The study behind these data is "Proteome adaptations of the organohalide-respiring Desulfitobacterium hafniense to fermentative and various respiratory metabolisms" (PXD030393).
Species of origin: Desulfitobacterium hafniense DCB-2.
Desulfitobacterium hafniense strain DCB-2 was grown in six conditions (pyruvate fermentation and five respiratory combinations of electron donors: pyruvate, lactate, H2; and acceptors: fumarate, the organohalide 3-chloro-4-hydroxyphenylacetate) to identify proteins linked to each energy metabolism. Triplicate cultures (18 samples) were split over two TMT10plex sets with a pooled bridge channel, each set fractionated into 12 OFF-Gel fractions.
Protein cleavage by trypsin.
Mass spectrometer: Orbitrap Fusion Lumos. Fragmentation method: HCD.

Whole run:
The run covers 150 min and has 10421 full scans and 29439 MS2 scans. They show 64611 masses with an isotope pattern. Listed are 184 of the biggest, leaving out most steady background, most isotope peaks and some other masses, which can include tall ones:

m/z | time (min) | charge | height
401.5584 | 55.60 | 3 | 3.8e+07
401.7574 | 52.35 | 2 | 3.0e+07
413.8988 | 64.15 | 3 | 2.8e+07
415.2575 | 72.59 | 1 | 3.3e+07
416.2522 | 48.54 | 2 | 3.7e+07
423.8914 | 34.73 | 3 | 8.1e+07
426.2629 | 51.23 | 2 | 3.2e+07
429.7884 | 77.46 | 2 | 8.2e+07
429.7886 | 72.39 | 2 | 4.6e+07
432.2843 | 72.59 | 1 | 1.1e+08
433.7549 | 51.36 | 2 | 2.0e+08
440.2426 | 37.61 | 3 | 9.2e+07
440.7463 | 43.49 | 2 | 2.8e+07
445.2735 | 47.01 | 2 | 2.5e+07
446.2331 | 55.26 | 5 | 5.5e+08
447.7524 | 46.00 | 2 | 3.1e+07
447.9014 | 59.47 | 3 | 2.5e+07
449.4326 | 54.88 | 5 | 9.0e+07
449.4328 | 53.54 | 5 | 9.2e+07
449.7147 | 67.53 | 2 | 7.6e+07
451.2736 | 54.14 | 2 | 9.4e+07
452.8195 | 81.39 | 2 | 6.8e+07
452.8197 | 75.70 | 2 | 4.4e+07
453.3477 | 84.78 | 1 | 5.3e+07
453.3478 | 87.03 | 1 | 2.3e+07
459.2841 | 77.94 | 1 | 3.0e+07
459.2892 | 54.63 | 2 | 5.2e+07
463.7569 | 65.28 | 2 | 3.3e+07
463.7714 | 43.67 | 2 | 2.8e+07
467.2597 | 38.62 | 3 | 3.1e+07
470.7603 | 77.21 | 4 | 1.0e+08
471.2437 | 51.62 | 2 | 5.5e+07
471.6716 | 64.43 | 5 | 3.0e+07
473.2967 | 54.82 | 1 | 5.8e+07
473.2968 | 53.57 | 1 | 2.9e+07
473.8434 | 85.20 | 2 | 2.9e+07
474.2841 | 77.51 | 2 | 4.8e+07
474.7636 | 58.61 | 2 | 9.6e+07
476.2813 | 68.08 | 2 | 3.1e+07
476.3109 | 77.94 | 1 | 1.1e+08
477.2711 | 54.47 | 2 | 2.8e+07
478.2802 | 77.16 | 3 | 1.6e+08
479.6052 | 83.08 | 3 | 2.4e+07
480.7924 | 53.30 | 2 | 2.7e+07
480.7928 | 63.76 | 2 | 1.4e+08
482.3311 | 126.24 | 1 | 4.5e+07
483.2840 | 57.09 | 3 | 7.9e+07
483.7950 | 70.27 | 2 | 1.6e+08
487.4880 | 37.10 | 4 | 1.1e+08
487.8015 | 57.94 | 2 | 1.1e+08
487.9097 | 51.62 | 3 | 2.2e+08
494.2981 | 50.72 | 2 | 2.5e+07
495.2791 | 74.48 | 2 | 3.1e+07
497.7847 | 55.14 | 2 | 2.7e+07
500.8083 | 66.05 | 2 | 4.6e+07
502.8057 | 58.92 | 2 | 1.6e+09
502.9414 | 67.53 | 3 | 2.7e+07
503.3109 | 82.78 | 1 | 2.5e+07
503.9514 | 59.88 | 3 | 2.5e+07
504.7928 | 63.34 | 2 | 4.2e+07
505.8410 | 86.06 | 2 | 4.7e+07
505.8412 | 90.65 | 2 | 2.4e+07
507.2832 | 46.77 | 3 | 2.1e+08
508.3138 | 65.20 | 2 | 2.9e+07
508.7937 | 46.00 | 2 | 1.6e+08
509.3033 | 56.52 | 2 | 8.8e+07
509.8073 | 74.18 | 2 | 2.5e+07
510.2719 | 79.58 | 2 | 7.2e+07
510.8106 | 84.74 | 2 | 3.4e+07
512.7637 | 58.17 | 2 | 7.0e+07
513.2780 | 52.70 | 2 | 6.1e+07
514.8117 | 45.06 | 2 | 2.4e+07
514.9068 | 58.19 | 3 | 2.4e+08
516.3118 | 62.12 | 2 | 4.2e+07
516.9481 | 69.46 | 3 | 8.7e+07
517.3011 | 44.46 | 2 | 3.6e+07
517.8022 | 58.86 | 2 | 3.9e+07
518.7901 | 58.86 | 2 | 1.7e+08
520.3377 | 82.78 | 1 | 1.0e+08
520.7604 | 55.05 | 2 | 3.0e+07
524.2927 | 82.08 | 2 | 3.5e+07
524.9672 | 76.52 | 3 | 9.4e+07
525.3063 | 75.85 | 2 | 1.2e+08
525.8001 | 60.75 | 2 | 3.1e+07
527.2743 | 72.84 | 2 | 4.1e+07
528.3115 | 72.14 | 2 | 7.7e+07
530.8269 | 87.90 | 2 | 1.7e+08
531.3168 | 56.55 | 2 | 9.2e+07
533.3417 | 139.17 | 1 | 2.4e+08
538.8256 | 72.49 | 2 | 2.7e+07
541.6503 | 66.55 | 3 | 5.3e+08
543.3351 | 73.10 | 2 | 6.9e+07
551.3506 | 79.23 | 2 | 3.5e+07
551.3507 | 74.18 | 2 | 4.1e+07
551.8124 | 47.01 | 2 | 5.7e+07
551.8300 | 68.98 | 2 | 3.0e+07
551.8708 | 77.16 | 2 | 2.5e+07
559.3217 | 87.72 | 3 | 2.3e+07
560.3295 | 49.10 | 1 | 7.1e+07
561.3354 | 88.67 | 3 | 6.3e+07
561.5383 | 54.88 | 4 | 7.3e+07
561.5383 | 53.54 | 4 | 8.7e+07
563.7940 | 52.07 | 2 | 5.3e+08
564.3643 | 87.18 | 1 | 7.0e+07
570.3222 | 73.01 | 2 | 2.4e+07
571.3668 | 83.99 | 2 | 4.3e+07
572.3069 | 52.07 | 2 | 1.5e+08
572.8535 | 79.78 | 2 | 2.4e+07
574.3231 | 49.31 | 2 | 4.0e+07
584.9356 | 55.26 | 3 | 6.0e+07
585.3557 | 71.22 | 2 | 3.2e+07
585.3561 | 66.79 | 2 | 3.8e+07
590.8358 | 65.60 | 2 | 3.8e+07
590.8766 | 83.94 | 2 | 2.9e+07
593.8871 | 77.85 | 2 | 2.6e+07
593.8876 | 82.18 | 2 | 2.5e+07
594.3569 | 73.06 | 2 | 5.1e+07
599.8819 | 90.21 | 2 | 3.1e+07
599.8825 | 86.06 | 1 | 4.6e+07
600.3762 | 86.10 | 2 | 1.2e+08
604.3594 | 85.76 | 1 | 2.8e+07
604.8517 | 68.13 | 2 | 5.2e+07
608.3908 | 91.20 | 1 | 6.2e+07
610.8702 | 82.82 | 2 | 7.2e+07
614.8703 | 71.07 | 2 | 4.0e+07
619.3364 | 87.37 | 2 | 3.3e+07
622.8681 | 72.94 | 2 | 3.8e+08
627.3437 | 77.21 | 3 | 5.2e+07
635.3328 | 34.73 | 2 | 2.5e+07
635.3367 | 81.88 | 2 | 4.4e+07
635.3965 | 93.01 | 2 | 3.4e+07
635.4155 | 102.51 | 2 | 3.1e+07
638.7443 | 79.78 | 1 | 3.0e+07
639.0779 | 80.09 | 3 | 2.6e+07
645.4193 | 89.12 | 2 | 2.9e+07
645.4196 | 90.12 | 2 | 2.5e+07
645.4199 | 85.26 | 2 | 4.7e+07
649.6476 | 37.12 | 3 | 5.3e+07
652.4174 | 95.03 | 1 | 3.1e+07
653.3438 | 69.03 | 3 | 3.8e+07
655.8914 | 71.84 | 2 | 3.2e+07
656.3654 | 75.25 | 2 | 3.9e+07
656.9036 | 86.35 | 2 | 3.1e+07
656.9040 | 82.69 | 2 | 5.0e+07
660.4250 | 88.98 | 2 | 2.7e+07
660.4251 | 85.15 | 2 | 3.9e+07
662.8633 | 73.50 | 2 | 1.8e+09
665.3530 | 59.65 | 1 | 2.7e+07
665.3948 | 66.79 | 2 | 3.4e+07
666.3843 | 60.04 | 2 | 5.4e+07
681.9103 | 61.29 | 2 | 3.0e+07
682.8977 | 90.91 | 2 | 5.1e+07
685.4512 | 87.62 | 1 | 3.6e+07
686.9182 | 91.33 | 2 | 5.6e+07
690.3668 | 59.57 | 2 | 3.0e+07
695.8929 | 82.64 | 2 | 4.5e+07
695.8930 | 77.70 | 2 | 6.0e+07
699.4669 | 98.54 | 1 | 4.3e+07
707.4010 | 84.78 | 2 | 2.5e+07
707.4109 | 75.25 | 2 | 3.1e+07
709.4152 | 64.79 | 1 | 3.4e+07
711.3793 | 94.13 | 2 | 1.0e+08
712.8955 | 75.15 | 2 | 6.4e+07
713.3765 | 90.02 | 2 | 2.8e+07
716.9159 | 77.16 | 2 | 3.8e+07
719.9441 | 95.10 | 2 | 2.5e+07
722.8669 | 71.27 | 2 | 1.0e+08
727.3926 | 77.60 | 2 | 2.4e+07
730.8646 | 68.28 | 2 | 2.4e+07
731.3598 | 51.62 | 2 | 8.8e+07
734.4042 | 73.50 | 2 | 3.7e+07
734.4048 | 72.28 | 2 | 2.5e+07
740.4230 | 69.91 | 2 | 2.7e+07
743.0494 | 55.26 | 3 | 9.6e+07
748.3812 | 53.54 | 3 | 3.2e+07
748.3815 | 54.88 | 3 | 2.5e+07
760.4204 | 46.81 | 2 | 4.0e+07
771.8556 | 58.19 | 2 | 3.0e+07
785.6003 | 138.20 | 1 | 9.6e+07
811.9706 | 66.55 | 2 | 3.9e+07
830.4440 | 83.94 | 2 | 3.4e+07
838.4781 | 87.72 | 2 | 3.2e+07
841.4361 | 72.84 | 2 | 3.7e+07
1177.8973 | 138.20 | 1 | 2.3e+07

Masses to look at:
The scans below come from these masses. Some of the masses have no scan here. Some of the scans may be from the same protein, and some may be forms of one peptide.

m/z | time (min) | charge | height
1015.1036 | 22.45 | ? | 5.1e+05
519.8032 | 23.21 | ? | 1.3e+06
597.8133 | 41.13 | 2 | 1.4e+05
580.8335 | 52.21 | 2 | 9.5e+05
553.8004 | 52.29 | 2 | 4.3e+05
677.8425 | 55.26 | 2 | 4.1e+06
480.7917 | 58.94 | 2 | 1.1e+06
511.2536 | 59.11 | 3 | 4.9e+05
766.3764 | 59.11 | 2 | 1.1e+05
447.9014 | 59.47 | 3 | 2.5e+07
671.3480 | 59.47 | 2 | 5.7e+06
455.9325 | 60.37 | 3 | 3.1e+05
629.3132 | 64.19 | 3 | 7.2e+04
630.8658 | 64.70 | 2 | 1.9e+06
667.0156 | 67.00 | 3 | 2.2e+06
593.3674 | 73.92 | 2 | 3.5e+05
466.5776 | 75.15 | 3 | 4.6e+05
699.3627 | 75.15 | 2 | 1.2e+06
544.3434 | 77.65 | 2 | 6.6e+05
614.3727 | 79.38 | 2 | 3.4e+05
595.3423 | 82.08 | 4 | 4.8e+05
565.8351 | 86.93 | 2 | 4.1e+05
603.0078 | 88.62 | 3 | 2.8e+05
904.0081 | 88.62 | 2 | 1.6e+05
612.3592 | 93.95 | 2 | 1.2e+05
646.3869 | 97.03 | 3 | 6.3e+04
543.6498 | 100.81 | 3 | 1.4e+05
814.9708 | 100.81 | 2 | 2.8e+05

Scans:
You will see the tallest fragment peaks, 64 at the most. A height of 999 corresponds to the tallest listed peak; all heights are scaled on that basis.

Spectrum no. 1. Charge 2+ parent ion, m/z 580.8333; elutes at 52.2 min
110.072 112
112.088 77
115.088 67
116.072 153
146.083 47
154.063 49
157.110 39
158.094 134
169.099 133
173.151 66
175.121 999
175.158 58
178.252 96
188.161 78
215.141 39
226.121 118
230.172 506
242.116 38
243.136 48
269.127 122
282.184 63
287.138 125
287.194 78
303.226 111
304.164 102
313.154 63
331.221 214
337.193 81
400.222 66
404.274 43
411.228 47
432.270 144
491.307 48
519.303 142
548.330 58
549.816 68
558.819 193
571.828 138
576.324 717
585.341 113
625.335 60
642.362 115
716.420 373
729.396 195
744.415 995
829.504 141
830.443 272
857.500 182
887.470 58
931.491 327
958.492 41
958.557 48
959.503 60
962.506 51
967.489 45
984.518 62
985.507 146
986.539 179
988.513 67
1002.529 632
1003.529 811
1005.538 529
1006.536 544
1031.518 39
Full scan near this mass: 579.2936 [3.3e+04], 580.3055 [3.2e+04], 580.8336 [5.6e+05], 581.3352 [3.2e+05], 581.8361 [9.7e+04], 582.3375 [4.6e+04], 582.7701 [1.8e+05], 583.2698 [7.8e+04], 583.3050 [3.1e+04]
Peaks accounted for: 175.121 -> y1, 304.164 -> y2, 585.341 -> y5, 642.362 -> y6, 729.396 -> y7, 830.443 -> y8, 331.221 -> b1, 432.270 -> b2, 519.303 -> b3, 576.324 -> b4, 744.415 -> b6, 857.500 -> b7, 986.539 -> b8, 157.110 -> y1-18, 158.094 -> y1-17, 287.138 -> y2-17, 400.222 -> y3-17, 625.335 -> y6-17, 303.226 -> a1, 404.274 -> a2, 491.307 -> a3, 548.330 -> a4, 716.420 -> a6, 829.504 -> a7, 571.828 -> precursor-18(2+), 169.099 -> int. PA, 215.141 -> int. IE-28, 226.121 -> int. GPA, 242.116 -> int. SGP, 243.136 -> int. IE, 282.184 -> int. PAI, 313.154 -> int. SGPA, 411.228 -> int. PAIE, 112.088 -> immonium R-17, 230.172 -> tag ion
Call: [TMT6plex]-TTSGPAIER (99%)

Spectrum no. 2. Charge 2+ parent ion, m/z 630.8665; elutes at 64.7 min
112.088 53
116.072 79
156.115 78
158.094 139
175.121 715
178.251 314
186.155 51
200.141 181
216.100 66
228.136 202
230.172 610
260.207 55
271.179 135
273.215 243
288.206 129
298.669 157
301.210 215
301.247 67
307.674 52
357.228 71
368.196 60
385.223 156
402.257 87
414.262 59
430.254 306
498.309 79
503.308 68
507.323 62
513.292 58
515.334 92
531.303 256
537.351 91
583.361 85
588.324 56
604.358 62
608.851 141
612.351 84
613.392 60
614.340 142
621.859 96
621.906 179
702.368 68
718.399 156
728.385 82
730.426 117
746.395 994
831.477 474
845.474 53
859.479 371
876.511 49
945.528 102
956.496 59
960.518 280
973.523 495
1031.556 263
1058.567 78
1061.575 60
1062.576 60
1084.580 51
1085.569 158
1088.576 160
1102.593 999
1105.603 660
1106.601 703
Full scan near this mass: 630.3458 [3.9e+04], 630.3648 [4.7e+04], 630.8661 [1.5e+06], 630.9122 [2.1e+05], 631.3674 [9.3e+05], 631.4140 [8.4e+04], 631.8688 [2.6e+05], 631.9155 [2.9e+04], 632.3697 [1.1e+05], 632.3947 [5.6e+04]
Peaks accounted for: 175.121 -> y1, 288.206 -> y2, 515.334 -> y4, 730.426 -> y6, 831.477 -> y7, 960.518 -> y8, 301.210 -> b1, 430.254 -> b2, 531.303 -> b3, 746.395 -> b5, 859.479 -> b6, 973.523 -> b7, 158.094 -> y1-17, 271.179 -> y2-17, 385.223 -> y3-17, 498.309 -> y4-17, 612.351 -> y5-17, 513.292 -> b3-18, 614.340 -> b4-18, 728.385 -> b5-18, 956.496 -> b7-17, 273.215 -> a1, 402.257 -> a2, 503.308 -> a3, 718.399 -> a5, 945.528 -> a7, 621.859 -> precursor-18(2+), 200.141 -> int. NL-28, 216.100 -> int. TN, 228.136 -> int. NL, 112.088 -> immonium R-17, 230.172 -> tag ion
Call: [TMT6plex]-AETTNLNIR (99%)

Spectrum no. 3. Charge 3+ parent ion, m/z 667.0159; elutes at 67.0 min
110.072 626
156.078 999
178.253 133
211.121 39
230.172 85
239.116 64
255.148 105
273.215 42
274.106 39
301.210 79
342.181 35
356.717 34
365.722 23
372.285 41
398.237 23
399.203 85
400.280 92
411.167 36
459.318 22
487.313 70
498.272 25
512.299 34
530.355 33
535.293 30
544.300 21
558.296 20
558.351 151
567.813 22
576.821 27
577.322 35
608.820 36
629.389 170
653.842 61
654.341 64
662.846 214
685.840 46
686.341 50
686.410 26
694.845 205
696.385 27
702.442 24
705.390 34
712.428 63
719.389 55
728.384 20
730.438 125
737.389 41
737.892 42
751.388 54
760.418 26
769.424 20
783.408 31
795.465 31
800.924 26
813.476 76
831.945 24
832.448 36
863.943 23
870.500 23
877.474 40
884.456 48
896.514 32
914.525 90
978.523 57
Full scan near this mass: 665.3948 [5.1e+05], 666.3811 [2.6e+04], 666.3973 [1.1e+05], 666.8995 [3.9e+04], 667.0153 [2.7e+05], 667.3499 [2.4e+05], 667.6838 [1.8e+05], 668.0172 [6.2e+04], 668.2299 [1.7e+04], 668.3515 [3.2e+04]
Peaks accounted for: 156.078 -> y1, 255.148 -> y2, 342.181 -> y3, 399.203 -> y4, 498.272 -> y5, 783.408 -> y8, 884.456 -> y9, 301.210 -> b1, 400.280 -> b2, 487.313 -> b3, 558.351 -> b4, 629.389 -> b5, 730.438 -> b6, 877.474 -> b7, 978.523 -> b8, 558.296 -> b9(2+), 608.820 -> b10(2+), 694.845 -> b12(2+), 751.388 -> b13(2+), 800.924 -> b14(2+), 712.428 -> b6-18, 813.476 -> b7-64, 914.525 -> b8-64, 685.840 -> b12-18(2+), 863.943 -> b16-18(2+), 273.215 -> a1, 372.285 -> a2, 459.318 -> a3, 530.355 -> a4, 702.442 -> a6, 211.121 -> int. TH-28, 239.116 -> int. TH, 274.106 -> int. TGD, 411.167 -> int. HTGD, 110.072 -> immonium H, 230.172 -> tag ion, 686.341 -> b12-18(2+) 13C
Call: [TMT6plex]-AVSAATM[Oxidation]THTGDIVGSVH (99%)

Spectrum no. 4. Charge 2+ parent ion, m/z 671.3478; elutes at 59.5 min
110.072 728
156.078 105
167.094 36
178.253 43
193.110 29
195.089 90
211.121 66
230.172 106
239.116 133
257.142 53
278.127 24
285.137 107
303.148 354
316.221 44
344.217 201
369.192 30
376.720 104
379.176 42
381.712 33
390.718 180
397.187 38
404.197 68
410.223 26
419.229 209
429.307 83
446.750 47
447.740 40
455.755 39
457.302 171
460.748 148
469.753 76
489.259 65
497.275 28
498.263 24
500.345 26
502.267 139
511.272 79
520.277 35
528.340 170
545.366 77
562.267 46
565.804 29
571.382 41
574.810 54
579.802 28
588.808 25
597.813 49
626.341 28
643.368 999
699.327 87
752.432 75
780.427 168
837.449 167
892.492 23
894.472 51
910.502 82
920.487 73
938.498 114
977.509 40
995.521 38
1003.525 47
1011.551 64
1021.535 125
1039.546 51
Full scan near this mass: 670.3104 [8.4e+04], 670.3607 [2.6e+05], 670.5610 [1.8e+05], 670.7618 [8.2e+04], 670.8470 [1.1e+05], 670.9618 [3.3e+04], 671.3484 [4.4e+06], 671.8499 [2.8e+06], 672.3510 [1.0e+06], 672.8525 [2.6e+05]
Peaks accounted for: 303.148 -> y2, 404.197 -> y3, 562.267 -> y5, 699.327 -> y6, 344.217 -> b1, 457.302 -> b2, 528.340 -> b3, 643.368 -> b4, 780.427 -> b5, 390.718 -> b5(2+), 837.449 -> b6, 419.229 -> b6(2+), 938.498 -> b7, 469.753 -> b7(2+), 1039.546 -> b8, 520.277 -> b8(2+), 588.808 -> b9(2+), 285.137 -> y2-18, 626.341 -> b4-17, 381.712 -> b5-18(2+), 410.223 -> b6-18(2+), 920.487 -> b7-18, 460.748 -> b7-18(2+), 1021.535 -> b8-18, 511.272 -> b8-18(2+), 579.802 -> b9-18(2+), 316.221 -> a1, 429.307 -> a2, 500.345 -> a3, 752.432 -> a5, 910.502 -> a7, 1011.551 -> a8, 167.094 -> int. HG-28, 195.089 -> int. HG, 211.121 -> int. TH-28, 239.116 -> int. TH, 397.187 -> int. HGTT, 110.072 -> immonium H, 230.172 -> tag ion
Call: [TMT6plex]-NLADHGTTHF (99%)

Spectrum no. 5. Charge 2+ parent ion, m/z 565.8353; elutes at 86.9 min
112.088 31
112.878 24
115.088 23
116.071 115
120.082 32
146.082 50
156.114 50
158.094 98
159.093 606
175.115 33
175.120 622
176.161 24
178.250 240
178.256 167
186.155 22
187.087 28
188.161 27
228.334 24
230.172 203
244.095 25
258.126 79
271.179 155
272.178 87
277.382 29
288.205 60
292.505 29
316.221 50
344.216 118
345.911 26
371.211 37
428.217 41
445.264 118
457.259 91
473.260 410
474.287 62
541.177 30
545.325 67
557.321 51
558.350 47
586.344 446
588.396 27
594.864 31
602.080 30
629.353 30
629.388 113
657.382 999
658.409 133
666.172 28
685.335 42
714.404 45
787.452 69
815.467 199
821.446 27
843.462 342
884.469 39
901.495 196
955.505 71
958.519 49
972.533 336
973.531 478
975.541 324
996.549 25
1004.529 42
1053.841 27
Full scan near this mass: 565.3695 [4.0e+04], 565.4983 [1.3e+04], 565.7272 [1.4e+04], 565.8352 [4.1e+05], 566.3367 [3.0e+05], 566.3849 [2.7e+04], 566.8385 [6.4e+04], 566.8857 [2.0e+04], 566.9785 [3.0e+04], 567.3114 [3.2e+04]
Peaks accounted for: 175.120 -> y1, 288.205 -> y2, 474.287 -> y3, 545.325 -> y4, 658.409 -> y5, 787.452 -> y6, 344.216 -> b1, 473.260 -> b2, 586.344 -> b3, 657.382 -> b4, 843.462 -> b5, 158.094 -> y1-17, 271.179 -> y2-17, 457.259 -> y3-17, 316.221 -> a1, 445.264 -> a2, 558.350 -> a3, 629.388 -> a4, 815.467 -> a5, 557.321 -> precursor-17(2+), 258.126 -> int. AW, 371.211 -> int. LAW, 112.088 -> immonium R-17, 159.093 -> immonium W, 230.172 -> tag ion
Call: [TMT6plex]-NELAWIR (99%)

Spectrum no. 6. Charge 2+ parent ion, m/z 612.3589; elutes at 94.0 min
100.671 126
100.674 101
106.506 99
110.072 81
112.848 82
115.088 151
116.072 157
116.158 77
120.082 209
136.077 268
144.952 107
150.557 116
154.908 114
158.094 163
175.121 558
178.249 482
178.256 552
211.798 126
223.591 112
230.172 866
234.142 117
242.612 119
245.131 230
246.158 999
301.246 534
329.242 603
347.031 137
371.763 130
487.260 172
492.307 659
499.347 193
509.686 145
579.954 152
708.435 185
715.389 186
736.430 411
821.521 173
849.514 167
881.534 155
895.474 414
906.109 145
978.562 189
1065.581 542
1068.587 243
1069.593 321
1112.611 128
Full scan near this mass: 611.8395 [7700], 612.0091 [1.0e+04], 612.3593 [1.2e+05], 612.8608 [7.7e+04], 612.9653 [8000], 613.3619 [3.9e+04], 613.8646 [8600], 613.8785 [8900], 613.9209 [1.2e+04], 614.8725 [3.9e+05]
Peaks accounted for: 175.121 -> y1, 246.158 -> y2, 895.474 -> y7, 329.242 -> b1, 492.307 -> b2, 736.430 -> b4, 849.514 -> b5, 978.562 -> b6, 158.094 -> y1-17, 715.389 -> y6-17, 301.246 -> a1, 708.435 -> a4, 821.521 -> a5, 245.131 -> int. PF, 487.260 -> int. PFLE, 120.082 -> immonium F, 136.077 -> immonium Y, 230.172 -> tag ion
Call: [TMT6plex]-VYPFLEAR (98%)

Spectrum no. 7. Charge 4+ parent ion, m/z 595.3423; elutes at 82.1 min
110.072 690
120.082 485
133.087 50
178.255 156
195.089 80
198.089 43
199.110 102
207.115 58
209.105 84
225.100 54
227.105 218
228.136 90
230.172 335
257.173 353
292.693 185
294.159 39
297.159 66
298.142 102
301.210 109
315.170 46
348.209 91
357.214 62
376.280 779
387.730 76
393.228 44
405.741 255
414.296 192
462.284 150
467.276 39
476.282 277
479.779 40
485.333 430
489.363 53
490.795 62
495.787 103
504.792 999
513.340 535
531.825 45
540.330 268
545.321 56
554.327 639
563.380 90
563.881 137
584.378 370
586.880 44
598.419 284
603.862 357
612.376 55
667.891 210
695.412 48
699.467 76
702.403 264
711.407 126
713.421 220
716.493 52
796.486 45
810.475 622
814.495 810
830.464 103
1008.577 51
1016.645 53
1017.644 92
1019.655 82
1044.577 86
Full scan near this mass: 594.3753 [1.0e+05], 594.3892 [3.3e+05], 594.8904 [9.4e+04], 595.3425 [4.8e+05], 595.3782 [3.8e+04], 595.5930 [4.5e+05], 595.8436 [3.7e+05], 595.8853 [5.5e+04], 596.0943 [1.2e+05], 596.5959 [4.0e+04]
Peaks accounted for: 376.280 -> y1, 513.340 -> y2, 257.173 -> y2(2+), 584.378 -> y3, 292.693 -> y3(2+), 713.421 -> y4, 357.214 -> y4(2+), 810.475 -> y5, 405.741 -> y5(2+), 1044.577 -> y7, 301.210 -> b1, 414.296 -> b2, 485.333 -> b3, 598.419 -> b4, 699.467 -> b5, 814.495 -> b6, 476.282 -> b7(2+), 1008.577 -> b8, 504.792 -> b8(2+), 554.327 -> b9(2+), 603.862 -> b10(2+), 667.891 -> b11(2+), 711.407 -> b12(2+), 695.412 -> y4-18, 348.209 -> y4-18(2+), 796.486 -> b6-18, 467.276 -> b7-18(2+), 495.787 -> b8-18(2+), 545.321 -> b9-18(2+), 702.403 -> b12-18(2+), 195.089 -> int. HG, 199.110 -> int. PE-28, 209.105 -> int. AH, 227.105 -> int. PE, 228.136 -> int. VQ, 294.159 -> int. HGV, 297.159 -> int. VQS-18, 298.142 -> int. PEA, 315.170 -> int. VQS, 393.228 -> int. HGVV, 110.072 -> immonium H, 120.082 -> immonium F, 230.172 -> tag ion
Call: [TMT6plex]-AIAITDHGVVQSFPEAHK[TMT6plex] (99%)

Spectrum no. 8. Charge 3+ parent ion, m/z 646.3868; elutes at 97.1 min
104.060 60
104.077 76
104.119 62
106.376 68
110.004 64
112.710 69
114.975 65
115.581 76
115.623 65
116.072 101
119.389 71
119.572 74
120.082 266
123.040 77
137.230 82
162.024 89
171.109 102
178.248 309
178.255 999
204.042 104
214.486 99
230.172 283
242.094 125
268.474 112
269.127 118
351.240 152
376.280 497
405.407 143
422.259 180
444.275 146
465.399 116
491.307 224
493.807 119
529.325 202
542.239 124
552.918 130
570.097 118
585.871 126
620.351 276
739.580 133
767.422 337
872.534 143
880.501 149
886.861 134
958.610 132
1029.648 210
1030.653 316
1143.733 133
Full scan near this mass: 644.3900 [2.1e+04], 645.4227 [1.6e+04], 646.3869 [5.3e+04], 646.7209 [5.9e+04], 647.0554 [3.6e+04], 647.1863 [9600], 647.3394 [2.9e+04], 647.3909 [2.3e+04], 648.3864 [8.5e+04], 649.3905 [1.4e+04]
Peaks accounted for: 376.280 -> y1, 491.307 -> y2, 620.351 -> y3, 767.422 -> y4, 880.501 -> y5, 444.275 -> b6(2+), 493.807 -> b7(2+), 529.325 -> b8(2+), 585.871 -> b9(2+), 120.082 -> immonium F, 230.172 -> tag ion
Call: [TMT6plex]-VRPFGTVAIFEDK[TMT6plex] (99%)

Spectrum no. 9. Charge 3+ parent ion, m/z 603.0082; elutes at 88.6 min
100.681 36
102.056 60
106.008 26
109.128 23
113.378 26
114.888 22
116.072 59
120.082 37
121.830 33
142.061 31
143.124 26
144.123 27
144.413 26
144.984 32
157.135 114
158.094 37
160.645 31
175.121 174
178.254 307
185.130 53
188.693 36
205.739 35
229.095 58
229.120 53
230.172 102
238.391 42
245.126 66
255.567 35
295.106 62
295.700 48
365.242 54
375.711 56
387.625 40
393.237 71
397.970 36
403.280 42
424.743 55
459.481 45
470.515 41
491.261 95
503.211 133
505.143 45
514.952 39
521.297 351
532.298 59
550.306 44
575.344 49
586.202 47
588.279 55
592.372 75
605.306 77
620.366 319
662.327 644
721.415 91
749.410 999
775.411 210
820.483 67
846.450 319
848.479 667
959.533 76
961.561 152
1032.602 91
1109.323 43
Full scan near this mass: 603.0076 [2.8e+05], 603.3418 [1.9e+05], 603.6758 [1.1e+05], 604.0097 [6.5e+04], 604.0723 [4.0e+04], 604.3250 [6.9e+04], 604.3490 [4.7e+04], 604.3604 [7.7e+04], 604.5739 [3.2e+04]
Peaks accounted for: 175.121 -> y1, 491.261 -> y5, 605.306 -> y6, 662.327 -> y7, 775.411 -> y8, 846.450 -> y9, 959.533 -> y10, 393.237 -> b1, 521.297 -> b2, 620.366 -> b3, 749.410 -> b4, 848.479 -> b5, 961.561 -> b6, 1032.602 -> b7, 158.094 -> y1-17, 245.126 -> y2-17, 588.279 -> y6-17, 365.242 -> a1, 592.372 -> a3, 721.415 -> a4, 820.483 -> a5, 157.135 -> int. IA-28, 185.130 -> int. IA, 229.095 -> int. GNG, 229.120 -> int. VE, 102.056 -> immonium E, 230.172 -> tag ion
Call: [TMT6plex]-YQVEVIAIGNGTASR (99%)

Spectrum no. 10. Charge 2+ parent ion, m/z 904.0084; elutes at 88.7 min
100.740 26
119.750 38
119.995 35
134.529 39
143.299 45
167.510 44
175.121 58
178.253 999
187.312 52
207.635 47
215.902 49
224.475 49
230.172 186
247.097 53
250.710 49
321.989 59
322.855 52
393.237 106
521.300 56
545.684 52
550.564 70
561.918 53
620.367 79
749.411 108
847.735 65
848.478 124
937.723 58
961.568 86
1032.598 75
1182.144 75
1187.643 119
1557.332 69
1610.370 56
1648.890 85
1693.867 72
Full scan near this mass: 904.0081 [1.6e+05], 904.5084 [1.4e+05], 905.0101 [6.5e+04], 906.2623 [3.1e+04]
Same neutral mass as scan 9, at another charge and at about the same time. The peaks in common include scan 9's b1, b2, b3, b4, b5, b6, b7 and y1.
Peaks accounted for: 175.121 -> y1, 1187.643 -> y12, 393.237 -> b1, 521.300 -> b2, 620.367 -> b3, 749.411 -> b4, 848.478 -> b5, 961.568 -> b6, 1032.598 -> b7, 230.172 -> tag ion
Call: [TMT6plex]-YQVEVIAIGNGTASR (99%)

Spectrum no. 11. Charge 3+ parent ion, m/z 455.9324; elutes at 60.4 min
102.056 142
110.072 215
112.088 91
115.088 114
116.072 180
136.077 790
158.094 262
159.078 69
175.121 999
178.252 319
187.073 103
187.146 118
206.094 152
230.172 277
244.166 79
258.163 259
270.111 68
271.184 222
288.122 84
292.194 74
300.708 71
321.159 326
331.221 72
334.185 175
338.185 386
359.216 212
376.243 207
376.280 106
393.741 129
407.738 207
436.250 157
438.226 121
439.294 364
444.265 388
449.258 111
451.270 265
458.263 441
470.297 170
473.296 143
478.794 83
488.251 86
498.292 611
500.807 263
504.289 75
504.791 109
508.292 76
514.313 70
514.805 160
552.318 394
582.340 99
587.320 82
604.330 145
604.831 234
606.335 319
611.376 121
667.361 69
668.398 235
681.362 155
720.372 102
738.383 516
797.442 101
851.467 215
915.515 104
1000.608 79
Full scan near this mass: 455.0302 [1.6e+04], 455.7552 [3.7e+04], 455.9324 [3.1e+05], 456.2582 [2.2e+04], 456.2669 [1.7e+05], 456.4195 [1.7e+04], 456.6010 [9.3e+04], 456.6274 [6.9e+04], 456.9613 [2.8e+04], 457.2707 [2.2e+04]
Peaks accounted for: 175.121 -> y1, 338.185 -> y2, 451.270 -> y3, 552.318 -> y4, 681.362 -> y5, 738.383 -> y6, 851.467 -> y7, 504.289 -> y8(2+), 359.216 -> b1, 258.163 -> b2(2+), 407.738 -> b5(2+), 915.515 -> b6, 458.263 -> b6(2+), 514.805 -> b7(2+), 158.094 -> y1-17, 321.159 -> y2-17, 720.372 -> y6-18, 498.292 -> b2-17, 611.376 -> b3-17, 668.398 -> b4-17, 797.442 -> b5-17, 449.258 -> b6-18(2+), 331.221 -> a1, 159.078 -> int. GE-28, 187.073 -> int. GE, 270.111 -> int. GET-18, 288.122 -> int. GET, 102.056 -> immonium E, 112.088 -> immonium R-17, 136.077 -> immonium Y, 230.172 -> tag ion
Call: [TMT6plex]-ERIGETIYR (99%)

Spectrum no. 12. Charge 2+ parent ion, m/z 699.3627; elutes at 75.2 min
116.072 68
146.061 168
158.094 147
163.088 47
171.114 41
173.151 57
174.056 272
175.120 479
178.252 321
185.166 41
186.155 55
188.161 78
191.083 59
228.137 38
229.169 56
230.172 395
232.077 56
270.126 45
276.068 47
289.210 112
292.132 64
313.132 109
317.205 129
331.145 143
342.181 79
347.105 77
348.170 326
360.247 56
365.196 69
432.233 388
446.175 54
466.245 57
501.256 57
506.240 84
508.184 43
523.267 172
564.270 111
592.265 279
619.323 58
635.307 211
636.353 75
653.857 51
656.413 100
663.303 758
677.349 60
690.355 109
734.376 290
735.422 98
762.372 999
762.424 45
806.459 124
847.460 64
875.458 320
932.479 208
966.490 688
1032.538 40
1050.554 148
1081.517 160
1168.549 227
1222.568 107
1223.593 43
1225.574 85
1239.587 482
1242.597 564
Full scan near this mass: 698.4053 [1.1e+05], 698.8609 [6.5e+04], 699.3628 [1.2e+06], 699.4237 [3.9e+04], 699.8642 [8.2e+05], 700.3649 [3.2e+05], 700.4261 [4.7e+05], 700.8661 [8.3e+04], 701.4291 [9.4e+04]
Peaks accounted for: 175.120 -> y1, 365.196 -> y2, 466.245 -> y3, 523.267 -> y4, 636.353 -> y5, 735.422 -> y6, 806.459 -> y7, 966.490 -> y8, 1081.517 -> y9, 317.205 -> b1, 432.233 -> b2, 592.265 -> b3, 663.303 -> b4, 762.372 -> b5, 875.458 -> b6, 932.479 -> b7, 1223.593 -> b9, 158.094 -> y1-17, 348.170 -> y2-17, 506.240 -> y4-17, 619.323 -> y5-17, 289.210 -> a1, 564.270 -> a3, 635.307 -> a4, 734.376 -> a5, 847.460 -> a6, 690.355 -> precursor-18(2+), 171.114 -> int. AV, 232.077 -> int. C[Carbamidomethyl]A, 276.068 -> int. DC[Carbamidomethyl], 292.132 -> int. TW[Trp->Kynurenin], 331.145 -> int. C[Carbamidomethyl]AV, 347.105 -> int. DC[Carbamidomethyl]A, 446.175 -> int. DC[Carbamidomethyl]AV, 230.172 -> tag ion
Call: [TMT6plex]-SDC[Carbamidomethyl]AVIGTW[Trp->Kynurenin]R (90%)

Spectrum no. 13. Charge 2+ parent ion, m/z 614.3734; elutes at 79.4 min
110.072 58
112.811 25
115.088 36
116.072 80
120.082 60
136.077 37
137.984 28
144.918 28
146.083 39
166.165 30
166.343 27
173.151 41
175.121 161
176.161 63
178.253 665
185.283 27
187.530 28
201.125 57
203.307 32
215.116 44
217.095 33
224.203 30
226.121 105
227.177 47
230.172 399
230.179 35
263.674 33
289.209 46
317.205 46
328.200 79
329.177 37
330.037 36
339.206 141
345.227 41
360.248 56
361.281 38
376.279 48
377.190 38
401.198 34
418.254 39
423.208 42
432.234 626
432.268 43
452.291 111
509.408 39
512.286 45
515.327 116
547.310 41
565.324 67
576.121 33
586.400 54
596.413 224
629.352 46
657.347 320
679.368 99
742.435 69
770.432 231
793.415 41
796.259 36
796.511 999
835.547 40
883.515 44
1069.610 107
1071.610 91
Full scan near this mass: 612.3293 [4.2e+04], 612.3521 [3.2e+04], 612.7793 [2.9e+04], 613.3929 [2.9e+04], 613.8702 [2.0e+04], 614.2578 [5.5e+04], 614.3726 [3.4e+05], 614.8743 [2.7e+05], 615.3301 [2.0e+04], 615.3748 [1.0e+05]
Peaks accounted for: 175.121 -> y1, 345.227 -> y3, 796.511 -> y7, 317.205 -> b1, 432.234 -> b2, 657.347 -> b4, 770.432 -> b5, 883.515 -> b6, 215.116 -> y2-17, 328.200 -> y3-17, 289.209 -> a1, 629.352 -> a4, 742.435 -> a5, 226.121 -> int. PQ, 227.177 -> int. LI, 339.206 -> int. PQL, 452.291 -> int. PQLI, 230.172 -> tag ion
Call: [TMT6plex]-SDPQLILGR (80%)

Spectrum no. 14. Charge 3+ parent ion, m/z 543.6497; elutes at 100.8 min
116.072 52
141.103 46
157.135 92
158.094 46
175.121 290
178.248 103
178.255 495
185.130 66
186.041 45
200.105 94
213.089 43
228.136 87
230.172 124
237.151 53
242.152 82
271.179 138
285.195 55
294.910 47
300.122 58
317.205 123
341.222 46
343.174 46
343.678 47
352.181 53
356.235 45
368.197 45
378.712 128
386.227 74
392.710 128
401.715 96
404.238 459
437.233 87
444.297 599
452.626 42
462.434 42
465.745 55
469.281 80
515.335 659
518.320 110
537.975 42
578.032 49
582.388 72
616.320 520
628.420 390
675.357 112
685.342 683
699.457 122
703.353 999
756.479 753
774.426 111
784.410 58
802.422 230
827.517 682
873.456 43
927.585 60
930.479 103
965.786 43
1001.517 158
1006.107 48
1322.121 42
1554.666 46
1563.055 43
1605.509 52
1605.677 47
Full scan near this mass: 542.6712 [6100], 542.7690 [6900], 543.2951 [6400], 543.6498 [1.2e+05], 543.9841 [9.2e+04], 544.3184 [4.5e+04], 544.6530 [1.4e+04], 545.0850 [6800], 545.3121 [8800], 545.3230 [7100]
Peaks accounted for: 175.121 -> y1, 444.297 -> y4, 515.335 -> y5, 628.420 -> y6, 699.457 -> y7, 756.479 -> y8, 827.517 -> y9, 317.205 -> b1, 404.238 -> b2, 616.320 -> b4, 703.353 -> b5, 802.422 -> b6, 873.456 -> b7, 930.479 -> b8, 1001.517 -> b9, 158.094 -> y1-17, 271.179 -> y2-17, 386.227 -> b2-18, 685.342 -> b5-18, 784.410 -> b6-18, 675.357 -> a5, 774.426 -> a6, 537.975 -> precursor-17(3+), 157.135 -> int. AL-28, 185.130 -> int. AL, 200.105 -> int. AGA, 213.089 -> int. PN[Deamidated], 228.136 -> int. VAG, 242.152 -> int. GAL, 300.122 -> int. SPN[Deamidated], 341.222 -> int. LAGV, 230.172 -> tag ion
Call: [TMT6plex]-SSPN[Deamidated]SVAGALAGVLR (98%)

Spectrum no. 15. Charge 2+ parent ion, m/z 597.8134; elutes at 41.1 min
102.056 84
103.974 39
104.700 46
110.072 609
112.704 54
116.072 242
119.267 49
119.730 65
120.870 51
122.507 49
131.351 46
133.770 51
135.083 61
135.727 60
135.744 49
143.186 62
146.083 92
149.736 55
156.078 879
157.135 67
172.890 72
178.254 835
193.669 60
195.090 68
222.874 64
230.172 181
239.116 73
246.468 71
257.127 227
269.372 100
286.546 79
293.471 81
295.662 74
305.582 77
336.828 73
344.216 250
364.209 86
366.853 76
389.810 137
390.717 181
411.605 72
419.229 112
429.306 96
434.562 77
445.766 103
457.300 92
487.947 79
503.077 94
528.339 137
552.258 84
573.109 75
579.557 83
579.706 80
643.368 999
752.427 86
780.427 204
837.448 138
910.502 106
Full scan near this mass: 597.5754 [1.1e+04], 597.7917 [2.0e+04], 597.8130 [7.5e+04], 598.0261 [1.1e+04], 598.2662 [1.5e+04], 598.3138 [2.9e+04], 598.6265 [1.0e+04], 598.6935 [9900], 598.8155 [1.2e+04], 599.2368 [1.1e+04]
Against scan 4, the neutral mass is about 147.07 Da lighter. Recurring here: that scan's b1, b2, b3, b4, b5, b5(2+), b6 and b6(2+). Moved by the same mass: scan 4's y2 to 156.078 (y1 here), y3 to 257.127 (y2 here), y6 to 552.258 (y5 here).
Peaks accounted for: 156.078 -> y1, 257.127 -> y2, 552.258 -> y5, 344.216 -> b1, 457.300 -> b2, 528.339 -> b3, 643.368 -> b4, 780.427 -> b5, 390.717 -> b5(2+), 837.448 -> b6, 419.229 -> b6(2+), 239.116 -> y2-18, 429.306 -> a2, 752.427 -> a5, 195.090 -> int. HG, 110.072 -> immonium H, 230.172 -> tag ion
Call: [TMT6plex]-NLADHGTTH (99%)

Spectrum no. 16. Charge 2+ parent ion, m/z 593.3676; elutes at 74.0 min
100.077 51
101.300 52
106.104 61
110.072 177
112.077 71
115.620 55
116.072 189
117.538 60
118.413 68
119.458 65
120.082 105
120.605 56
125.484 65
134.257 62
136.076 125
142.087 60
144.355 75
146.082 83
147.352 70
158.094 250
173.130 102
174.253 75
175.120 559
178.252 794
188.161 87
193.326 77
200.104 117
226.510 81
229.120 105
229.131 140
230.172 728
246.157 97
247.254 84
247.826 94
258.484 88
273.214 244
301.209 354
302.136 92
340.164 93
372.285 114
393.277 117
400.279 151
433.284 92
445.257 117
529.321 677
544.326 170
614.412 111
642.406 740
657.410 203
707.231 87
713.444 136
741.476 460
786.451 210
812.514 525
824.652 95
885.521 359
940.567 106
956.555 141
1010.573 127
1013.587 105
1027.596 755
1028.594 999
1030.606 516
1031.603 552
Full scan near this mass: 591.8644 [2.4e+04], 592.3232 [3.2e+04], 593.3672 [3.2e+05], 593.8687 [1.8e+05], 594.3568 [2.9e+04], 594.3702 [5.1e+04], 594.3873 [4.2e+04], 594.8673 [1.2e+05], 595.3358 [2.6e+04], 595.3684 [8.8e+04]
Peaks accounted for: 175.120 -> y1, 246.157 -> y2, 445.257 -> y4, 544.326 -> y5, 657.410 -> y6, 786.451 -> y7, 885.521 -> y8, 301.209 -> b1, 400.279 -> b2, 529.321 -> b3, 642.406 -> b4, 741.476 -> b5, 812.514 -> b6, 940.567 -> b7, 158.094 -> y1-17, 229.131 -> y2-17, 273.214 -> a1, 372.285 -> a2, 614.412 -> a4, 200.104 -> int. AQ, 229.120 -> int. VE, 230.172 -> tag ion
Call: [TMT6plex]-AVELVAQAR (99%)

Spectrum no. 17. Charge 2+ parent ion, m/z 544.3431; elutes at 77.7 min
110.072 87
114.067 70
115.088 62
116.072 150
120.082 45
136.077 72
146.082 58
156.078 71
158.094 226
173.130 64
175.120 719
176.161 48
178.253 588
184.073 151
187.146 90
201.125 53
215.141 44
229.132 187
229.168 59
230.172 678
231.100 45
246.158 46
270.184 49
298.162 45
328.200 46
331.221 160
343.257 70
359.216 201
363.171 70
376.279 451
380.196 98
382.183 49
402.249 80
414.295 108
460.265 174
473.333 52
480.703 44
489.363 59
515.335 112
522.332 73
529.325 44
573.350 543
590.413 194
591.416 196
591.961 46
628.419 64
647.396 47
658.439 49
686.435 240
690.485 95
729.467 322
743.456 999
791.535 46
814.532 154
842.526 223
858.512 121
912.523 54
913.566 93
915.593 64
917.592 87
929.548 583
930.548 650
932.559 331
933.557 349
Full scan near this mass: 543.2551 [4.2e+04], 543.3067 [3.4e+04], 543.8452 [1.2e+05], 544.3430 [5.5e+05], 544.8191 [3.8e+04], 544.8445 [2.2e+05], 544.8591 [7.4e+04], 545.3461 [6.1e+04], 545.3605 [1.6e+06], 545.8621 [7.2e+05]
Peaks accounted for: 175.120 -> y1, 246.158 -> y2, 402.249 -> y4, 515.335 -> y5, 628.419 -> y6, 729.467 -> y7, 359.216 -> b1, 460.265 -> b2, 573.350 -> b3, 686.435 -> b4, 743.456 -> b5, 842.526 -> b6, 913.566 -> b7, 158.094 -> y1-17, 229.132 -> y2-17, 328.200 -> y3-17, 331.221 -> a1, 658.439 -> a4, 814.532 -> a6, 270.184 -> int. LGV, 230.172 -> tag ion
Call: [TMT6plex]-ETLLGVAR (99%)

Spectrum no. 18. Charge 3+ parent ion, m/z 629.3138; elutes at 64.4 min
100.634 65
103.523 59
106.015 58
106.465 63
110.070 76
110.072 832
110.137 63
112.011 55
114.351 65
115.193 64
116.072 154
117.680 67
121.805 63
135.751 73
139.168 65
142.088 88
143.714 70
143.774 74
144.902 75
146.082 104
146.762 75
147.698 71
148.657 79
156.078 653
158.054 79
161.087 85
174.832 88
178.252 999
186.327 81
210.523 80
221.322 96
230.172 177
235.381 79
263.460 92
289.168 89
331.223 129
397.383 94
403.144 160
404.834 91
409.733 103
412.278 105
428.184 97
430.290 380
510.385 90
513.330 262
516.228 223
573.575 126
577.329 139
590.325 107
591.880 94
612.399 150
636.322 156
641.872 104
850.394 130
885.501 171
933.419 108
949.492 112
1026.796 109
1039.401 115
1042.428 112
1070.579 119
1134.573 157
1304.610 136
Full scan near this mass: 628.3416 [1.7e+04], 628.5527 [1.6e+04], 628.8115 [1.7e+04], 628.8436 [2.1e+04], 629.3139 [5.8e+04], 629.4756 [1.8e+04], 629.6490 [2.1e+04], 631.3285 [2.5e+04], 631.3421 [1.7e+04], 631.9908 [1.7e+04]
Peaks accounted for: 156.078 -> y1, 403.144 -> y3, 516.228 -> y4, 331.223 -> b1, 430.290 -> b2, 577.329 -> b3, 949.492 -> b7, 1134.573 -> b9, 636.322 -> b10(2+), 412.278 -> b2-18, 513.330 -> b3-64, 612.399 -> b4-64, 885.501 -> b7-64, 1070.579 -> b9-64, 110.072 -> immonium H, 230.172 -> tag ion
Call: [TMT6plex]-TVM[Oxidation]VTGDQGHVLSC[Carbamidomethyl]H (99%)

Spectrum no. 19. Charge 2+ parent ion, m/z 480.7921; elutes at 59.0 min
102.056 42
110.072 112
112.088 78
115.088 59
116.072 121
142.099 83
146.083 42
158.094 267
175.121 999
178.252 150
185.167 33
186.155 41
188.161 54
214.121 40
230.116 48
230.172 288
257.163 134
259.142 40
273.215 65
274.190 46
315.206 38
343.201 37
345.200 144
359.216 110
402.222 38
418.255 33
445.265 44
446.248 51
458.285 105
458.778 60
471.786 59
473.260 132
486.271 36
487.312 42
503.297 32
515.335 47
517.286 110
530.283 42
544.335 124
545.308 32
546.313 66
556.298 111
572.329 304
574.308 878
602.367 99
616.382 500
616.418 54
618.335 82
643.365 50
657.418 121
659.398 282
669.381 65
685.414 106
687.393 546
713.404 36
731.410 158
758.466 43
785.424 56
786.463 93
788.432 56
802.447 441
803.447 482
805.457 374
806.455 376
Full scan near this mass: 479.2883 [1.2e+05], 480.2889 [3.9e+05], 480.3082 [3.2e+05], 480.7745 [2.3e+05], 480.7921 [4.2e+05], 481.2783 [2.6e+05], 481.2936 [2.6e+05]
Peaks accounted for: 175.121 -> y1, 274.190 -> y2, 515.335 -> y5, 602.367 -> y6, 359.216 -> b1, 446.248 -> b2, 517.286 -> b3, 574.308 -> b4, 687.393 -> b5, 786.463 -> b6, 158.094 -> y1-17, 257.163 -> y2-17, 556.298 -> b4-18, 669.381 -> b5-18, 418.255 -> a2, 546.313 -> a4, 659.398 -> a5, 758.466 -> a6, 471.786 -> precursor-18(2+), 102.056 -> immonium E, 112.088 -> immonium R-17, 230.172 -> tag ion
Call: [TMT6plex]-ESAGLVR (98%)

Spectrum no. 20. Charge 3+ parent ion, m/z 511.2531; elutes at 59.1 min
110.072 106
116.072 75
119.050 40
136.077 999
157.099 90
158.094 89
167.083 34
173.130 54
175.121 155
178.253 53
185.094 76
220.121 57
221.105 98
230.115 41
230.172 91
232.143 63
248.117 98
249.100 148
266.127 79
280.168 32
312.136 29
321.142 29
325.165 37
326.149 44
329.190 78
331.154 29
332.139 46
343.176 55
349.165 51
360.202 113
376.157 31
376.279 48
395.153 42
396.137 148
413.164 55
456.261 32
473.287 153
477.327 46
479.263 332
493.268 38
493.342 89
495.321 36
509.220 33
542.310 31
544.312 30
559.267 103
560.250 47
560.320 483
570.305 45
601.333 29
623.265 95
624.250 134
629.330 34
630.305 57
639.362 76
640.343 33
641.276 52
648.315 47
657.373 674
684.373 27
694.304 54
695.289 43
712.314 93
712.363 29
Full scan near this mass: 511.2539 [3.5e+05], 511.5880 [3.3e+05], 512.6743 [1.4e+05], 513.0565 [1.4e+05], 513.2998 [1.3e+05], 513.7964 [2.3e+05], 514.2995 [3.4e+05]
Peaks accounted for: 175.121 -> y1, 232.143 -> y2, 360.202 -> y3, 473.287 -> y4, 560.320 -> y5, 657.373 -> y6, 329.190 -> y6(2+), 266.127 -> b2, 413.164 -> b3, 641.276 -> b5, 321.142 -> b5(2+), 712.314 -> b6, 158.094 -> y1-17, 343.176 -> y3-17, 456.261 -> y4-17, 542.310 -> y5-18, 639.362 -> y6-18, 640.343 -> y6-17, 248.117 -> b2-18, 249.100 -> b2-17, 349.165 -> b3-64, 395.153 -> b3-18, 396.137 -> b3-17, 509.220 -> b4-17, 623.265 -> b5-18, 624.250 -> b5-17, 312.136 -> b5-18(2+), 648.315 -> b6-64, 694.304 -> b6-18, 695.289 -> b6-17, 157.099 -> int. PS-28, 167.083 -> int. PS-18, 185.094 -> int. PS, 376.157 -> int. M[Oxidation]LD, 110.072 -> immonium H, 136.077 -> immonium Y
Call: QHM[Oxidation]LDAYPSLQGR (99%)

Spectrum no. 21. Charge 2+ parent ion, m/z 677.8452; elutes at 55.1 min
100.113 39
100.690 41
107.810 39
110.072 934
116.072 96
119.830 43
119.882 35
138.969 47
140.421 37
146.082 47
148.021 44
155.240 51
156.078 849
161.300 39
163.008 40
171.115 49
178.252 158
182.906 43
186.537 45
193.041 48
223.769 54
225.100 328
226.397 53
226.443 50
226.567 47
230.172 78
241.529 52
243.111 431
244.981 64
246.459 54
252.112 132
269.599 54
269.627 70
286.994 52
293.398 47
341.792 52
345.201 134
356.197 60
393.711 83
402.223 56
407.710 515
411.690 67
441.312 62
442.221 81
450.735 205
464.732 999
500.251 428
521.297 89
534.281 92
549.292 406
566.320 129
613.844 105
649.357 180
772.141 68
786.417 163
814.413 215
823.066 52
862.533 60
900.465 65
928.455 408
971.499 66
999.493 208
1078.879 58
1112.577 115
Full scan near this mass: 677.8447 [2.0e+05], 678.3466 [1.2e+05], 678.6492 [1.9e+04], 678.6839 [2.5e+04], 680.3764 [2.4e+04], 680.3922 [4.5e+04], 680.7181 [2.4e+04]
Peaks accounted for: 156.078 -> y1, 243.111 -> y2, 356.197 -> y3, 345.201 -> b1, 402.223 -> b2, 549.292 -> b3, 814.413 -> b5, 407.710 -> b5(2+), 928.455 -> b6, 464.732 -> b6(2+), 999.493 -> b7, 500.251 -> b7(2+), 1112.577 -> b8, 225.100 -> y2-18, 521.297 -> a3, 786.417 -> a5, 900.465 -> a6, 971.499 -> a7, 252.112 -> int. HN, 110.072 -> immonium H, 230.172 -> tag ion
Call: [TMT6plex]-DGFQHNALSH (99%)

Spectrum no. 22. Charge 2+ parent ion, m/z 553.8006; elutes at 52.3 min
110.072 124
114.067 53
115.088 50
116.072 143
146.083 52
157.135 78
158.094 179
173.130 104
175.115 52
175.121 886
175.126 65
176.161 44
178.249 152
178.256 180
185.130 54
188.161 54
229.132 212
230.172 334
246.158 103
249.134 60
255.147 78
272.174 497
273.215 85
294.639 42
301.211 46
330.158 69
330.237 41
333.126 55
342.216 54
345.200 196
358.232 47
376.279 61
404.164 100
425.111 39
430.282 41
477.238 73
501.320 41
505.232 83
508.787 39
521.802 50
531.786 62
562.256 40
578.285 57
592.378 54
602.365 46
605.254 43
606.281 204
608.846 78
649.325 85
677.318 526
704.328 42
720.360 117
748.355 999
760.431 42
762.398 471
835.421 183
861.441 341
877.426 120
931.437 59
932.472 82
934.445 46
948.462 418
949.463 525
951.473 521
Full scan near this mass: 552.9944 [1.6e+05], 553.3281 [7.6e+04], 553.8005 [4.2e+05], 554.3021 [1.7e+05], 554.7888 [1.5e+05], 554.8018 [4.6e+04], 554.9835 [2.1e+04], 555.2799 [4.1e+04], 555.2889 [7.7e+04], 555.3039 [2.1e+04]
Peaks accounted for: 175.121 -> y1, 246.158 -> y2, 430.282 -> y4, 501.320 -> y5, 602.365 -> y6, 762.398 -> y7, 345.200 -> b1, 505.232 -> b2, 606.281 -> b3, 677.318 -> b4, 748.355 -> b5, 861.441 -> b6, 932.472 -> b7, 158.094 -> y1-17, 229.132 -> y2-17, 342.216 -> y3-17, 477.238 -> a2, 578.285 -> a3, 649.325 -> a4, 720.360 -> a5, 157.135 -> int. AI-28, 185.130 -> int. AI, 333.126 -> int. C[Carbamidomethyl]TA, 404.164 -> int. C[Carbamidomethyl]TAA, 230.172 -> tag ion
Call: [TMT6plex]-DC[Carbamidomethyl]TAAIAR (99%)

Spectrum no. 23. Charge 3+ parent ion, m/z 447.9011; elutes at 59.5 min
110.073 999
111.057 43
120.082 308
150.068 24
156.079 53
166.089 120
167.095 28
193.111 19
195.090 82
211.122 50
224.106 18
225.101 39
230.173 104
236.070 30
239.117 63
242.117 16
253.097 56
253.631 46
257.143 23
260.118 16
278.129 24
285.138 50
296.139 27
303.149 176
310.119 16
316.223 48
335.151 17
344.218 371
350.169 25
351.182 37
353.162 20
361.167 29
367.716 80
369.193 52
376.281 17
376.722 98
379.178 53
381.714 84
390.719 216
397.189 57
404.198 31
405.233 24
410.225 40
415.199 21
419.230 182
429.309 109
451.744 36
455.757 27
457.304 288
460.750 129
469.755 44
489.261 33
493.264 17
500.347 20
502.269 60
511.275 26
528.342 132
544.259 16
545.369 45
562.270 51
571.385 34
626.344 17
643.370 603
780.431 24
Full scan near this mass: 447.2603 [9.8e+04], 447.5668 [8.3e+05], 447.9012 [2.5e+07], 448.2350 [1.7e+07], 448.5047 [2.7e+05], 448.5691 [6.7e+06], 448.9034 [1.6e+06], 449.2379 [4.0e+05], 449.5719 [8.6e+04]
Same neutral mass as scan 4, in a different charge state and at about the same time. The peaks in common include scan 4's b4, b5, b5(2+), b6(2+), b7(2+), y2, y3 and y5.
Peaks accounted for: 166.089 -> y1, 303.149 -> y2, 404.198 -> y3, 562.270 -> y5, 350.169 -> y6(2+), 344.218 -> b1, 457.304 -> b2, 528.342 -> b3, 643.370 -> b4, 780.431 -> b5, 390.719 -> b5(2+), 419.230 -> b6(2+), 469.755 -> b7(2+), 285.138 -> y2-18, 544.259 -> y5-18, 626.344 -> b4-17, 381.714 -> b5-18(2+), 410.225 -> b6-18(2+), 460.750 -> b7-18(2+), 511.275 -> b8-18(2+), 316.223 -> a1, 429.309 -> a2, 500.347 -> a3, 167.095 -> int. HG-28, 195.090 -> int. HG, 211.122 -> int. TH-28, 225.101 -> int. DH-28, 239.117 -> int. TH, 253.097 -> int. DH, 278.129 -> int. HGT-18, 296.139 -> int. HGT, 310.119 -> int. DHG, 397.189 -> int. HGTT, 110.073 -> immonium H, 120.082 -> immonium F, 230.173 -> tag ion
Call: [TMT6plex]-NLADHGTTHF (99%)

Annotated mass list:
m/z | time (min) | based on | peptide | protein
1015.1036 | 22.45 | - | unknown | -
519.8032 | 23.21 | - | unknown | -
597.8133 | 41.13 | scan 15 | [TMT6plex]-NLADHGTTH | NAD-dependent epimerase/dehydratase (B8FVR4)
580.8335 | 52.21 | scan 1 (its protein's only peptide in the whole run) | [TMT6plex]-TTSGPAIER | ruvB (rests on one peptide)
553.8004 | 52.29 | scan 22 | [TMT6plex]-DC[Carbamidomethyl]TAAIAR | Sulfite reductase, dissimilatory-type alpha subunit (B8G0Q1)
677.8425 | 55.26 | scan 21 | [TMT6plex]-DGFQHNALSH | NAD-dependent epimerase/dehydratase (B8FVR4)
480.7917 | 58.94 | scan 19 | [TMT6plex]-ESAGLVR | ITIH4 of Bos taurus, a contaminant
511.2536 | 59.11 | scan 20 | QHM[Oxidation]LDAYPSLQGR | Pyridoxamine 5'-phosphate oxidase-related FMN-binding (B8FS17)
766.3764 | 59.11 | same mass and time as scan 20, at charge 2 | QHM[Oxidation]LDAYPSLQGR | Pyridoxamine 5'-phosphate oxidase-related FMN-binding (B8FS17)
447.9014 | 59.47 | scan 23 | [TMT6plex]-NLADHGTTHF | NAD-dependent epimerase/dehydratase (B8FVR4)
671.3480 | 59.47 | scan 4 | [TMT6plex]-NLADHGTTHF | NAD-dependent epimerase/dehydratase (B8FVR4)
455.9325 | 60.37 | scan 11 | [TMT6plex]-ERIGETIYR | Sulfite reductase, dissimilatory-type alpha subunit (B8G0Q1)
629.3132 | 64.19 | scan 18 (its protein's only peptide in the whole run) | [TMT6plex]-TVM[Oxidation]VTGDQGHVLSC[Carbamidomethyl]H | Transcriptional regulator, CdaR (B8FU02) (rests on one peptide)
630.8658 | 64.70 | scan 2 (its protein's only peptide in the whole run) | [TMT6plex]-AETTNLNIR | Addiction module antitoxin, RelB/DinJ family (B8FRE7) (rests on one peptide)
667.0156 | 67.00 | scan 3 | [TMT6plex]-AVSAATM[Oxidation]THTGDIVGSVH | non-specific serine/threonine protein kinase (B8FS72)
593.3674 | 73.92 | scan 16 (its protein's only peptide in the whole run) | [TMT6plex]-AVELVAQAR | allB (rests on one peptide)
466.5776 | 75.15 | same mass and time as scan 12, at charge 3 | [TMT6plex]-SDC[Carbamidomethyl]AVIGTW[Trp->Kynurenin]R | Sulfite reductase, dissimilatory-type alpha subunit (B8G0Q1)
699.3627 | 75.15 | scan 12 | [TMT6plex]-SDC[Carbamidomethyl]AVIGTW[Trp->Kynurenin]R | Sulfite reductase, dissimilatory-type alpha subunit (B8G0Q1)
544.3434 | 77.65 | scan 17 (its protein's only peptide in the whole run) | [TMT6plex]-ETLLGVAR | sigI (rests on one peptide)
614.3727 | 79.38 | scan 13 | [TMT6plex]-SDPQLILGR (uncertain) | polC, if the peptide is right
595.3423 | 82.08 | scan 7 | [TMT6plex]-AIAITDHGVVQSFPEAHK[TMT6plex] | polC
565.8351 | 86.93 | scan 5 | [TMT6plex]-NELAWIR | ABC transporter related (B8G1I7)
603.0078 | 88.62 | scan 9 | [TMT6plex]-YQVEVIAIGNGTASR | RNA binding S1 domain protein (B8G2C6)
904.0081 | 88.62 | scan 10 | [TMT6plex]-YQVEVIAIGNGTASR | RNA binding S1 domain protein (B8G2C6)
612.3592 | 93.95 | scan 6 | [TMT6plex]-VYPFLEAR | Methylated-DNA--protein-cysteine methyltransferase (B8G271)
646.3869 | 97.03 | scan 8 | [TMT6plex]-VRPFGTVAIFEDK[TMT6plex] | Pyridoxamine 5'-phosphate oxidase-related FMN-binding (B8FS17)
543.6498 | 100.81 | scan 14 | [TMT6plex]-SSPN[Deamidated]SVAGALAGVLR | Stage V sporulation protein S (B8G063)
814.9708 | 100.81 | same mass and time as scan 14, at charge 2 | [TMT6plex]-SSPN[Deamidated]SVAGALAGVLR | Stage V sporulation protein S (B8G063)

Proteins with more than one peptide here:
- Scans 4, 15, 21 and 23: 3 peptides of NAD-dependent epimerase/dehydratase (Dhaf_4463, B8FVR4). These scans cover residues 78-87 and 100-109 of its 285 residues.
- Scans 8 and 20: 2 peptides of Pyridoxamine 5'-phosphate oxidase-related FMN-binding (Dhaf_2119, B8FS17). These scans cover residues 26-38 and 87-99 of its 131 residues.
- Scans 11, 12 and 22: 3 peptides of Sulfite reductase, dissimilatory-type alpha subunit (Dhaf_0252, B8G0Q1). These scans cover residues 210-227 and 352-360 of its 397 residues.